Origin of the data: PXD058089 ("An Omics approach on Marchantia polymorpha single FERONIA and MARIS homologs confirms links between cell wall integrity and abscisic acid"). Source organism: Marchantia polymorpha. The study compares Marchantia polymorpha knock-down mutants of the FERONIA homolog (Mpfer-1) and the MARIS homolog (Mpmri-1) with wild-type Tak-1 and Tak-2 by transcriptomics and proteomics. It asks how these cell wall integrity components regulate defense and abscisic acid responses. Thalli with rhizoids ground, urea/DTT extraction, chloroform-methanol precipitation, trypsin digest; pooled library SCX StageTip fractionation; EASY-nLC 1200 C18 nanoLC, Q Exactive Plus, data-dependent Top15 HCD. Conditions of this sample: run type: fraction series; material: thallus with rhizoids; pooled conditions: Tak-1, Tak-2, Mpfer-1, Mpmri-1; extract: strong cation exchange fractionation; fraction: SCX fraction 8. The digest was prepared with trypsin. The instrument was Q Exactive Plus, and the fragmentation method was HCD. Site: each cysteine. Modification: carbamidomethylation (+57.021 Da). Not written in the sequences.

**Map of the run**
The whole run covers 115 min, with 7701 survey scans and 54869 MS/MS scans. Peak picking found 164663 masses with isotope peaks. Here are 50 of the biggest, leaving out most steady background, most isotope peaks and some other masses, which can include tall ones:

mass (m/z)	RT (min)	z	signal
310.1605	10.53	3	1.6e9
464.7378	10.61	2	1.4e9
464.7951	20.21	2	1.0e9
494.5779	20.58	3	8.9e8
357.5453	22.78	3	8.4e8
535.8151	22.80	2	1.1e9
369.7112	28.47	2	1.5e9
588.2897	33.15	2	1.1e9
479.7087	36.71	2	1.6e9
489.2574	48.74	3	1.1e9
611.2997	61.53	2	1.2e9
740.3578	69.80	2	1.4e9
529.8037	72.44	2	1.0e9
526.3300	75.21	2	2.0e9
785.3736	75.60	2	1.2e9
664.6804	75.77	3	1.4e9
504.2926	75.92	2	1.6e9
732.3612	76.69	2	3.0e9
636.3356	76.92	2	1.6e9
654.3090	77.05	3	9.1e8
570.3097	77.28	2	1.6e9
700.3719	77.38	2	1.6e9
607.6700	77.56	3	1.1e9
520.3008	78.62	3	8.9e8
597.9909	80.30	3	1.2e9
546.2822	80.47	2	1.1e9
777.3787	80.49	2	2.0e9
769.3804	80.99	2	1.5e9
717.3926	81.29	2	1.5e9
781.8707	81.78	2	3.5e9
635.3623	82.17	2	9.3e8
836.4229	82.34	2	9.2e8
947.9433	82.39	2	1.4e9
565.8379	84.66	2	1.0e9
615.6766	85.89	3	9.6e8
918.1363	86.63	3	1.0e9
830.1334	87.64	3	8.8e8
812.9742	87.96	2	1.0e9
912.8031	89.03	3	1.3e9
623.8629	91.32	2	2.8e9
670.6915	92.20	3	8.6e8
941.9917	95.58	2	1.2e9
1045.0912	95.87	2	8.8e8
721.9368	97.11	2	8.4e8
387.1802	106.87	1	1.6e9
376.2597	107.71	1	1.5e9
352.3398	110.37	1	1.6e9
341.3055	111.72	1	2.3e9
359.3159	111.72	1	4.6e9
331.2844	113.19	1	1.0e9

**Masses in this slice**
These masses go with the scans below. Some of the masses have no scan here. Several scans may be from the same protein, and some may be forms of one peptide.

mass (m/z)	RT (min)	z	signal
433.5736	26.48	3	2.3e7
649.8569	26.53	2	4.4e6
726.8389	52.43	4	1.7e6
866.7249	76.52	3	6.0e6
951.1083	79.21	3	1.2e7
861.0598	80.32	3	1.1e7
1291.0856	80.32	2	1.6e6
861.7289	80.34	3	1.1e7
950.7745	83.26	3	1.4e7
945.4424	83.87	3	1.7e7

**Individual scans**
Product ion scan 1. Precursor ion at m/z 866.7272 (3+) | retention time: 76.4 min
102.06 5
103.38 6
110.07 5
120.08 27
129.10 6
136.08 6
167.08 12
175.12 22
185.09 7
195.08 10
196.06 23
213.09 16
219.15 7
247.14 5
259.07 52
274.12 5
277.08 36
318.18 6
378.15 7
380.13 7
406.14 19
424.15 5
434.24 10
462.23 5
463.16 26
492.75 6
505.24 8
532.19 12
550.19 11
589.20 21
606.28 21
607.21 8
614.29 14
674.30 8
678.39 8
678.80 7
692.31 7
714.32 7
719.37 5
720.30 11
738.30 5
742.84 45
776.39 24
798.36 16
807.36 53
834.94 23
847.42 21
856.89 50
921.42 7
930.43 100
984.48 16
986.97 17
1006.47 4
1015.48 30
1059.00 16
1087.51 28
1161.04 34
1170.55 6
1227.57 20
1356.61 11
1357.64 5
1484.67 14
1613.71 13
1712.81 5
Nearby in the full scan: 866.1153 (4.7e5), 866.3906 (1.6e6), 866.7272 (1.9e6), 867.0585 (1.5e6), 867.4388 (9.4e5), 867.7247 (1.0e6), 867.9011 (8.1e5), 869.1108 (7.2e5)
Fragment ions: {"175.12": "y1", "505.24": "y4", "606.28": "y5", "719.37": "y6", "776.39": "y7", "847.42": "y8", "984.48": "y9", "492.75": "y9++", "1170.55": "y11", "1227.57": "y12", "614.29": "y12++", "1356.61": "y13", "714.32": "y14++", "1484.67": "y15", "742.84": "y15++", "807.36": "y16++", "856.89": "y17++", "930.43": "y18++", "986.97": "y19++", "1015.48": "y20++", "1059.00": "y21++", "1087.51": "y22++", "1161.04": "y23++", "277.08": "b2", "424.15": "b3", "738.30": "b7", "798.36": "y16-H2O++", "921.42": "y18-H2O++", "1006.47": "y20-H2O++", "213.09": "b2-CH4SO", "259.07": "b2-H2O", "406.14": "b3-H2O", "463.16": "b4-H2O", "550.19": "b5-H2O", "720.30": "b7-H2O", "102.06": "a1", "219.15": "internal-FV-CO", "247.14": "internal-FV", "318.18": "internal-GIF", "110.07": "immonium H", "120.08": "immonium F"}
Suggested sequence: EM[Oxidation]FGSGIFVEGAEGGEHAGITSQDR isolated at M+1
Certainty: 99%
Competing matches: none found

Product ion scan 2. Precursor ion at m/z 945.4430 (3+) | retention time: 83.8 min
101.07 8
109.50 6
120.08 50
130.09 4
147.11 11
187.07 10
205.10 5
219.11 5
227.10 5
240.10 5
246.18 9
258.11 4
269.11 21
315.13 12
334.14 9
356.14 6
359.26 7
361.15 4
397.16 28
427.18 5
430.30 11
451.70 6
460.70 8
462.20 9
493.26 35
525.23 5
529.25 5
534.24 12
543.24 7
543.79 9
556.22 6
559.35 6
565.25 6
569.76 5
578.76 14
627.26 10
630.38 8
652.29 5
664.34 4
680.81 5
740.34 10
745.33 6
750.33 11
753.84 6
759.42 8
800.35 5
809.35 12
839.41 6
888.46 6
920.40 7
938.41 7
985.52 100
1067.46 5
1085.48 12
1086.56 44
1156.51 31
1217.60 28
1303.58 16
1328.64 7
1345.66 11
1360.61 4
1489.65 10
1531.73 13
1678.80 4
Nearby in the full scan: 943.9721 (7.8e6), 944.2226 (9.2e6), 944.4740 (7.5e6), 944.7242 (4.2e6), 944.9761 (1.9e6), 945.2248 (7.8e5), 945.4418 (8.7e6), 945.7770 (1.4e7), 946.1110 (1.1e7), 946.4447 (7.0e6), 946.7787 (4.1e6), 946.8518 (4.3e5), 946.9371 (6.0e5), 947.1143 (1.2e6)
Fragment ions: {"147.11": "y1", "246.18": "y2", "359.26": "y3", "430.30": "y4", "559.35": "y5", "630.38": "y6", "759.42": "y7", "888.46": "y8", "985.52": "y9", "493.26": "y9++", "1086.56": "y10", "1217.60": "y11", "1345.66": "y12", "1531.73": "y14", "1678.80": "y15", "269.11": "b2", "397.16": "b3", "565.25": "b5", "750.33": "b8", "938.41": "b10", "1085.48": "b11", "543.24": "b11++", "1156.51": "b12", "578.76": "b12++", "1303.58": "b13", "652.29": "b13++", "1360.61": "b14", "680.81": "b14++", "1489.65": "b15", "745.33": "b15++", "809.35": "b16++", "130.09": "y1-NH3", "1328.64": "y12-NH3", "920.40": "b10-H2O", "460.70": "b10-H2O++", "1067.46": "b11-H2O", "534.24": "b11-H2O++", "569.76": "b12-H2O++", "800.35": "b16-H2O++", "187.07": "internal-GE", "205.10": "internal-FG", "219.11": "internal-FA", "227.10": "internal-PE", "240.10": "internal-EQ-H2O", "258.11": "internal-EQ", "315.13": "internal-GEQ", "334.14": "internal-FGE", "356.14": "internal-PEE", "361.15": "internal-QMT", "427.18": "internal-PEEA", "462.20": "internal-FGEQ", "556.22": "internal-PEEAE", "627.26": "internal-PEEAEA", "101.07": "immonium Q", "120.08": "immonium F"}
Suggested sequence: MHQPAGGASTFAFGEQMTPEEAEALVK
Certainty: 99%
Competing matches: none found

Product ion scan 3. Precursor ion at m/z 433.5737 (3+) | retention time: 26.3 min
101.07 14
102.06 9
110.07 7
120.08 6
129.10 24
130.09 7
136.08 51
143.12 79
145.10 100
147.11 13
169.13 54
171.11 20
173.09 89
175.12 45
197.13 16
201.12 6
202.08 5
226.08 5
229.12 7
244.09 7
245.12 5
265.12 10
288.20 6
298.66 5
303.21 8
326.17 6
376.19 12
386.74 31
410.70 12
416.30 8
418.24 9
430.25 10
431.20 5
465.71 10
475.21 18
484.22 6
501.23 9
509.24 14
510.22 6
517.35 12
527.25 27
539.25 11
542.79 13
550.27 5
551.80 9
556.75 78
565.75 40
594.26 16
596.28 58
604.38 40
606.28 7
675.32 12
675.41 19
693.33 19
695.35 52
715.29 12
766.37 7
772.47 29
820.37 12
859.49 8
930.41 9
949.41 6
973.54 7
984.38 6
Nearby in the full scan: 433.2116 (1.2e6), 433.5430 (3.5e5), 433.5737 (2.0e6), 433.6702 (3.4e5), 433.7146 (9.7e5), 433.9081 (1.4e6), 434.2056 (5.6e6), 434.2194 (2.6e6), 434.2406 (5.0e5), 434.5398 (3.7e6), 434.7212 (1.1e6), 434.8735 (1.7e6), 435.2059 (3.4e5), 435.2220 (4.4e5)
Fragment ions: {"175.12": "y1", "303.21": "y2", "416.30": "y3", "517.35": "y4", "604.38": "y5", "675.41": "y6", "772.47": "y7", "386.74": "y7++", "859.49": "y8", "430.25": "y8++", "973.54": "y9", "551.80": "y10++", "197.13": "b2", "326.17": "b3", "527.25": "b5", "542.79": "y10-H2O++", "509.24": "b5-H2O", "169.13": "a2", "102.06": "immonium E"}
Suggested sequence: PVENSPASTLKR
Certainty: 99%
Competing matches: none found

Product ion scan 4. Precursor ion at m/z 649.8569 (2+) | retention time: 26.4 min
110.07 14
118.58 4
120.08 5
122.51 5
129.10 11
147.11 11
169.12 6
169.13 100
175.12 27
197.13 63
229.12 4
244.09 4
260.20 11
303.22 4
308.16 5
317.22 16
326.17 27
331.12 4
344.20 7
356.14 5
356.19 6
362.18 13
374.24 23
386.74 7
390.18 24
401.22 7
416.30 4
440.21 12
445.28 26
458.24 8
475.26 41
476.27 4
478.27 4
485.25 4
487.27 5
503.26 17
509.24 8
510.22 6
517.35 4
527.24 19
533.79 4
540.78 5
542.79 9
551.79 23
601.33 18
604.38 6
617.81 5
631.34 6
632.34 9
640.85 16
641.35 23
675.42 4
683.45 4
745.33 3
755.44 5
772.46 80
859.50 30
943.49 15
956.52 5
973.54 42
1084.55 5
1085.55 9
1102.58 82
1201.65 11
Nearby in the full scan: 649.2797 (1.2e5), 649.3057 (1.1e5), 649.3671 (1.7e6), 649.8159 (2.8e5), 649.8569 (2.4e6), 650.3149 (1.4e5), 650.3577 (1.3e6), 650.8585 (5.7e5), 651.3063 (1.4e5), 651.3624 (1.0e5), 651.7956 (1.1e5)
The same neutral mass as scan 3, in a different charge state and at about the same time. Recurring here: that scan's y4, y5, y6, y7, y7++, y8, y9 and y10++.
Fragment ions: {"175.12": "y1", "303.22": "y2", "416.30": "y3", "517.35": "y4", "604.38": "y5", "675.42": "y6", "772.46": "y7", "386.74": "y7++", "859.50": "y8", "973.54": "y9", "487.27": "y9++", "1102.58": "y10", "551.79": "y10++", "1201.65": "y11", "601.33": "y11++", "197.13": "b2", "326.17": "b3", "440.21": "b4", "527.24": "b5", "755.44": "y7-NH3", "956.52": "y9-NH3", "478.27": "y9-H2O++", "1085.55": "y10-NH3", "542.79": "y10-H2O++", "308.16": "b3-H2O", "509.24": "b5-H2O", "510.22": "b5-NH3", "169.13": "a2", "640.85": "p-H2O++", "641.35": "p-NH3++", "229.12": "internal-VE", "244.09": "internal-EN", "331.12": "internal-ENS"}
Suggested sequence: PVENSPASTLKR
Certainty: 99%
Competing matches: none found

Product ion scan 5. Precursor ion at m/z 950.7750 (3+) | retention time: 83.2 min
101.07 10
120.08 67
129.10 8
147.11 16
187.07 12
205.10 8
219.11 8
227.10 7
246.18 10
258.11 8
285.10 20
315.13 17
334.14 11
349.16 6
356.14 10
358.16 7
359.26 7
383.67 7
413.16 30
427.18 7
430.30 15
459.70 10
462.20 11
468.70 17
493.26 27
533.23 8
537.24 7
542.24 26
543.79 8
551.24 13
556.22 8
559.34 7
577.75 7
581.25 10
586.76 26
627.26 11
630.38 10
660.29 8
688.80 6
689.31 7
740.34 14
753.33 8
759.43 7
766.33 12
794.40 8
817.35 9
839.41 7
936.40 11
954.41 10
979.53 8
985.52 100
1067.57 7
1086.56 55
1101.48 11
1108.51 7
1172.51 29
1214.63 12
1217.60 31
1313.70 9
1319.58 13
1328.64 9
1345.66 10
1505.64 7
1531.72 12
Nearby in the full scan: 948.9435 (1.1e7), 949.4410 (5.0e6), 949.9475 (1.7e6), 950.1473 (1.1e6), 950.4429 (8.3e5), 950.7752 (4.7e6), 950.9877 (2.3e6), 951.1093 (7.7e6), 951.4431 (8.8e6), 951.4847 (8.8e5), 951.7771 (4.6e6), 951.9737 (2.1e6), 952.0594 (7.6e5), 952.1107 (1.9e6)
Against scan 2, the neutral mass is about 16.00 Da heavier. The peaks in common include that scan's y6, y7, y9, y9++, y10, y11, y12 and y14. Shifted by that mass: scan 2's b2 to 285.10, b3 to 413.16, b5 to 581.25, b8 to 766.33, b10 to 954.41.
Fragment ions: {"147.11": "y1", "246.18": "y2", "359.26": "y3", "430.30": "y4", "559.34": "y5", "630.38": "y6", "759.43": "y7", "985.52": "y9", "493.26": "y9++", "1086.56": "y10", "543.79": "y10++", "1217.60": "y11", "1345.66": "y12", "1531.72": "y14", "285.10": "b2", "413.16": "b3", "581.25": "b5", "766.33": "b8", "383.67": "b8++", "427.18": "b9++", "954.41": "b10", "1101.48": "b11", "551.24": "b11++", "1172.51": "b12", "586.76": "b12++", "1319.58": "b13", "660.29": "b13++", "688.80": "b14++", "1505.64": "b15", "753.33": "b15++", "817.35": "b16++", "129.10": "y1-H2O", "1328.64": "y12-NH3", "349.16": "b3-CH4SO", "936.40": "b10-H2O", "468.70": "b10-H2O++", "542.24": "b11-H2O++", "1108.51": "b12-CH4SO", "577.75": "b12-H2O++", "187.07": "internal-GE", "205.10": "internal-FG", "219.11": "internal-FA", "227.10": "internal-PE", "258.11": "internal-EQ", "315.13": "internal-GEQ", "334.14": "internal-FGE", "356.14": "internal-PEE", "462.20": "internal-FGEQ", "556.22": "internal-PEEAE", "627.26": "internal-PEEAEA", "101.07": "immonium Q", "120.08": "immonium F", "689.31": "b14++ iso1"}
Suggested sequence: M[Oxidation]HQPAGGASTFAFGEQMTPEEAEALVK
Certainty: 99%
Competing matches: none found

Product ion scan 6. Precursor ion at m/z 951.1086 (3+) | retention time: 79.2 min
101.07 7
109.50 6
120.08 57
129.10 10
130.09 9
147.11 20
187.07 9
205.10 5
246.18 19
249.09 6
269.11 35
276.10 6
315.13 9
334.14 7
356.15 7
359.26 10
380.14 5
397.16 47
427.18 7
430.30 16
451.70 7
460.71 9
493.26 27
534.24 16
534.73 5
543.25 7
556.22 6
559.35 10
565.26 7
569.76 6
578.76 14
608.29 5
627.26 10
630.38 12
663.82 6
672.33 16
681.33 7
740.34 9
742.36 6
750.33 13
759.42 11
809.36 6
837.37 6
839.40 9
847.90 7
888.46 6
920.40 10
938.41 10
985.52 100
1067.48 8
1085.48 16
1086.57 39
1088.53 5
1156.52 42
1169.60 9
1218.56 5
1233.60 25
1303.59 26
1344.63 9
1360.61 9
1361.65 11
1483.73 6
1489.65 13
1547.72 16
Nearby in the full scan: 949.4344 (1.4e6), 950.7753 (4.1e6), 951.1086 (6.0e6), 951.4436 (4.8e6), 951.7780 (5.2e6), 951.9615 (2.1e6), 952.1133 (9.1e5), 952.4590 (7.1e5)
Fragment ions: {"147.11": "y1", "246.18": "y2", "359.26": "y3", "430.30": "y4", "559.35": "y5", "630.38": "y6", "759.42": "y7", "888.46": "y8", "985.52": "y9", "493.26": "y9++", "1086.57": "y10", "1233.60": "y11", "681.33": "y12++", "1547.72": "y14", "847.90": "y15++", "269.11": "b2", "397.16": "b3", "565.26": "b5", "750.33": "b8", "837.37": "b9", "938.41": "b10", "1085.48": "b11", "543.25": "b11++", "1156.52": "b12", "578.76": "b12++", "1303.59": "b13", "1360.61": "b14", "1489.65": "b15", "809.36": "b16++", "129.10": "y1-H2O", "130.09": "y1-NH3", "1169.60": "y11-CH4SO", "608.29": "y11-H2O++", "1344.63": "y12-NH3", "672.33": "y12-H2O++", "1483.73": "y14-CH4SO", "1218.56": "y24-H2O++", "380.14": "b3-NH3", "920.40": "b10-H2O", "460.71": "b10-H2O++", "1067.48": "b11-H2O", "534.24": "b11-H2O++", "534.73": "b11-NH3++", "569.76": "b12-H2O++", "187.07": "internal-GE", "205.10": "internal-FG", "249.09": "internal-M[Oxidation]T", "276.10": "internal-QM[Oxidation]", "315.13": "internal-GEQ", "334.14": "internal-FGE", "356.15": "internal-PEE", "427.18": "internal-PEEA", "556.22": "internal-PEEAE", "627.26": "internal-PEEAEA", "101.07": "immonium Q", "120.08": "immonium F"}
Suggested sequence: MHQPAGGASTFAFGEQM[Oxidation]TPEEAEALVK isolated at M+1
Certainty: 99%
Competing matches: none found

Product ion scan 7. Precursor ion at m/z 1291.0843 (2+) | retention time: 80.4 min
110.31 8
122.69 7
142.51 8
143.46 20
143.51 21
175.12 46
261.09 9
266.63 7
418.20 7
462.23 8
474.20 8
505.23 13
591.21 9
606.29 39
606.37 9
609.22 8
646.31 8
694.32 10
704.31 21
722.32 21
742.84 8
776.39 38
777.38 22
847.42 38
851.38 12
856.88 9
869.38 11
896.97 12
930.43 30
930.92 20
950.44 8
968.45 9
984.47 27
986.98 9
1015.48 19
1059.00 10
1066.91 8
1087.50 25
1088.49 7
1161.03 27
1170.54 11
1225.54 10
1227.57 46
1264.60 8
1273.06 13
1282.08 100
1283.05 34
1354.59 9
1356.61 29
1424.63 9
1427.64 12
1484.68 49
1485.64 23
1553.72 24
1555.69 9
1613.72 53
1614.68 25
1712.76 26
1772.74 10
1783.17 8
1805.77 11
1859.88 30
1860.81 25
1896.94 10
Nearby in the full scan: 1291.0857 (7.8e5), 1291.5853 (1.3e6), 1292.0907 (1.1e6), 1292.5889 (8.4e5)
Fragment ions: {"175.12": "y1", "418.20": "y3", "505.23": "y4", "606.29": "y5", "776.39": "y7", "847.42": "y8", "984.47": "y9", "1170.54": "y11", "1227.57": "y12", "1356.61": "y13", "1427.64": "y14", "1484.68": "y15", "742.84": "y15++", "1613.72": "y16", "1712.76": "y17", "856.88": "y17++", "1859.88": "y18", "930.43": "y18++", "986.98": "y19++", "1015.48": "y20++", "1059.00": "y21++", "1087.50": "y22++", "1161.03": "y23++", "261.09": "b2", "609.22": "b6", "722.32": "b7", "869.38": "b8", "968.45": "b9", "1225.54": "b12", "1354.59": "b13", "1805.77": "b18", "591.21": "b6-H2O", "704.31": "b7-H2O", "851.38": "b8-H2O", "950.44": "b9-H2O", "694.32": "a7", "1282.08": "p-H2O++"}
Suggested sequence: EMFGSGIFVEGAEGGEHAGITSQDR
Certainty: 99%
Competing matches: none found

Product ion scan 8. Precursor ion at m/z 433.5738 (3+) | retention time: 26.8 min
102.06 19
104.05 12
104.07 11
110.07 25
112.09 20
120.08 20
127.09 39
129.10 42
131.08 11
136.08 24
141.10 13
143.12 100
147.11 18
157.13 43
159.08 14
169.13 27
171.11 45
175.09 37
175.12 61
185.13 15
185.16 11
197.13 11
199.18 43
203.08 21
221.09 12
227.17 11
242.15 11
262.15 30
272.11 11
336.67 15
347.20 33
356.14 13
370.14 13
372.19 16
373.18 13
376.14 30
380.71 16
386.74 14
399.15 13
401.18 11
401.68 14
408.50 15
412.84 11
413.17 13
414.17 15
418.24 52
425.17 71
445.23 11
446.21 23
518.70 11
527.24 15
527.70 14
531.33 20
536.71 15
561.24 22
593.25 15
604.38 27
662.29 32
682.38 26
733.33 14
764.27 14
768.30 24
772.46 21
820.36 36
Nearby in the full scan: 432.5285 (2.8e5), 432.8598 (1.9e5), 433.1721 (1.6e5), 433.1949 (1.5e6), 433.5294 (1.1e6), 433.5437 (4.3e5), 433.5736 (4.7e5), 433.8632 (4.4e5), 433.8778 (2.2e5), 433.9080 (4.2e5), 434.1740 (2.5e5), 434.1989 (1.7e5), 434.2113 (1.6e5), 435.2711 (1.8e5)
Same precursor as scan 3. Recurring here: scan 3's b2, b5, y1, y5, y7 and y7++.
Fragment ions: {"175.12": "y1", "604.38": "y5", "772.46": "y7", "386.74": "y7++", "197.13": "b2", "527.24": "b5", "169.13": "a2", "102.06": "immonium E", "112.09": "immonium R-NH3"}
Suggested sequence: PVENSPASTLKR
Certainty: 90%
Competing matches: none found
Looks chimeric with: M[Oxidation]AHPEGELATAR/3 at m/z 433.54, with y3 347.20, b3 356.14, y4 418.24, y5 531.33, b7 768.30

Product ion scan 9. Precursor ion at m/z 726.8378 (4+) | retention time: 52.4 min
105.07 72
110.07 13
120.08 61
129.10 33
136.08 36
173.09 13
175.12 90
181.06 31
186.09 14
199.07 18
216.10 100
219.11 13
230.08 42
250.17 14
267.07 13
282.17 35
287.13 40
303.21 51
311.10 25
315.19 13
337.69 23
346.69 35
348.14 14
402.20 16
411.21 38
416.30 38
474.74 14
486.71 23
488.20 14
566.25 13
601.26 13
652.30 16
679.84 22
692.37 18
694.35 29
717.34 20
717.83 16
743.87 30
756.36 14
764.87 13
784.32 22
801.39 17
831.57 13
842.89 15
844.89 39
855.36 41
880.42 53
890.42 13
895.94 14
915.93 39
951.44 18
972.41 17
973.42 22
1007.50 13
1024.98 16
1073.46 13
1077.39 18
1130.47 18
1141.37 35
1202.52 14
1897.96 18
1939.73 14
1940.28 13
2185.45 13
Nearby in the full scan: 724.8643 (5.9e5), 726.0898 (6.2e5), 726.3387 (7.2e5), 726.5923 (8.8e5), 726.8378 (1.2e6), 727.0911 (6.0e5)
Fragment ions: {"175.12": "y1", "679.84": "y12++", "743.87": "y13++", "801.39": "y14++", "844.89": "y15++", "880.42": "y16++", "915.93": "y17++", "951.44": "y18++", "1024.98": "y19++", "784.32": "b8", "855.36": "b9", "1073.46": "b11", "348.14": "b7-H2O++", "287.13": "internal-ATN", "110.07": "immonium H", "120.08": "immonium F"}
Suggested sequence: HSATNDSAAFAAASDQSCTSPPSRPTIR isolated at M+1
Certainty: 90%
Competing matches: none found

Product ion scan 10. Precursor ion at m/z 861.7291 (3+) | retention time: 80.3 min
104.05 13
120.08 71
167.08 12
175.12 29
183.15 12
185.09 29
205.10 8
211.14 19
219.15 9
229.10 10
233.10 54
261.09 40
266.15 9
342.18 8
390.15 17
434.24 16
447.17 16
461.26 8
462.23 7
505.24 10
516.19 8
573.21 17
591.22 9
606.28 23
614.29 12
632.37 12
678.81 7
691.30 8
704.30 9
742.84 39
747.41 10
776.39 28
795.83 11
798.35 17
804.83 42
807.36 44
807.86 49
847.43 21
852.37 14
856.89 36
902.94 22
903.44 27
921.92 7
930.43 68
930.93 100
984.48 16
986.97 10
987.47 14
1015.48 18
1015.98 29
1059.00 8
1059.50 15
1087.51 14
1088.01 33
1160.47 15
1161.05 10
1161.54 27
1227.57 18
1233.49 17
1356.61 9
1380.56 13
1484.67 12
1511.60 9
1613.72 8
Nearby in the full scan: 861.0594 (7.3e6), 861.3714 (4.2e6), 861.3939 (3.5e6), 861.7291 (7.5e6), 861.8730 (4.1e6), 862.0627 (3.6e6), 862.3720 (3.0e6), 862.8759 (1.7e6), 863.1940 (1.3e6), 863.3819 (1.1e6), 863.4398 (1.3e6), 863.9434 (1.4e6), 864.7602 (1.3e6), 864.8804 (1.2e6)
Fragment ions: {"175.12": "y1", "505.24": "y4", "606.28": "y5", "776.39": "y7", "847.43": "y8", "984.48": "y9", "1227.57": "y12", "614.29": "y12++", "1356.61": "y13", "678.81": "y13++", "1484.67": "y15", "742.84": "y15++", "1613.72": "y16", "807.36": "y16++", "856.89": "y17++", "930.43": "y18++", "986.97": "y19++", "1015.48": "y20++", "1059.00": "y21++", "1087.51": "y22++", "1161.05": "y23++", "261.09": "b2", "798.35": "y16-H2O++", "390.15": "b3-H2O", "447.17": "b4-H2O", "704.30": "b7-H2O", "233.10": "a2", "205.10": "internal-FG", "104.05": "immonium M", "120.08": "immonium F", "807.86": "y16++ iso1", "930.93": "y18++ iso1", "987.47": "y19++ iso1", "1015.98": "y20++ iso1", "1059.50": "y21++ iso1", "1088.01": "y22++ iso1", "1161.54": "y23++ iso1"}
Suggested sequence: EMFGSGIFVEGAEGGEHAGITSQDR isolated at M+2
Certainty: 99%
Competing matches: none found

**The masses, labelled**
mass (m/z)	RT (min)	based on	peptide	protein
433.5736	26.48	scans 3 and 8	PVENSPASTLKR	DUF4057 domain-containing protein (A0AAF6ALY6)
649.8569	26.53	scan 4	PVENSPASTLKR	DUF4057 domain-containing protein (A0AAF6ALY6)
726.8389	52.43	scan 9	HSATNDSAAFAAASDQSCTSPPSRPTIR isolated at M+1	DUF4057 domain-containing protein (A0AAF6ALY6)
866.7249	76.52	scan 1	EM[Oxidation]FGSGIFVEGAEGGEHAGITSQDR isolated at M+1	DUF4057 domain-containing protein (A0AAF6ALY6)
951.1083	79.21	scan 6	MHQPAGGASTFAFGEQM[Oxidation]TPEEAEALVK isolated at M+1	DUF4057 domain-containing protein (A0AAF6ALY6)
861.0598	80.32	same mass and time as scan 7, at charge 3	EMFGSGIFVEGAEGGEHAGITSQDR	DUF4057 domain-containing protein (A0AAF6ALY6)
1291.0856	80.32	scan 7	EMFGSGIFVEGAEGGEHAGITSQDR	DUF4057 domain-containing protein (A0AAF6ALY6)
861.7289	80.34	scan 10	EMFGSGIFVEGAEGGEHAGITSQDR isolated at M+2	DUF4057 domain-containing protein (A0AAF6ALY6)
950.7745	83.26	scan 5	M[Oxidation]HQPAGGASTFAFGEQMTPEEAEALVK	DUF4057 domain-containing protein (A0AAF6ALY6)
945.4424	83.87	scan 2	MHQPAGGASTFAFGEQMTPEEAEALVK	DUF4057 domain-containing protein (A0AAF6ALY6)

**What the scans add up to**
- Scans 1, 2, 3, 4, 5, 6, 7, 8, 9 and 10: 4 peptides of DUF4057 domain-containing protein (Mp_1g05870, A0AAF6ALY6). These scans cover residues 2-13, 43-97 and 138-162 of its 363 residues.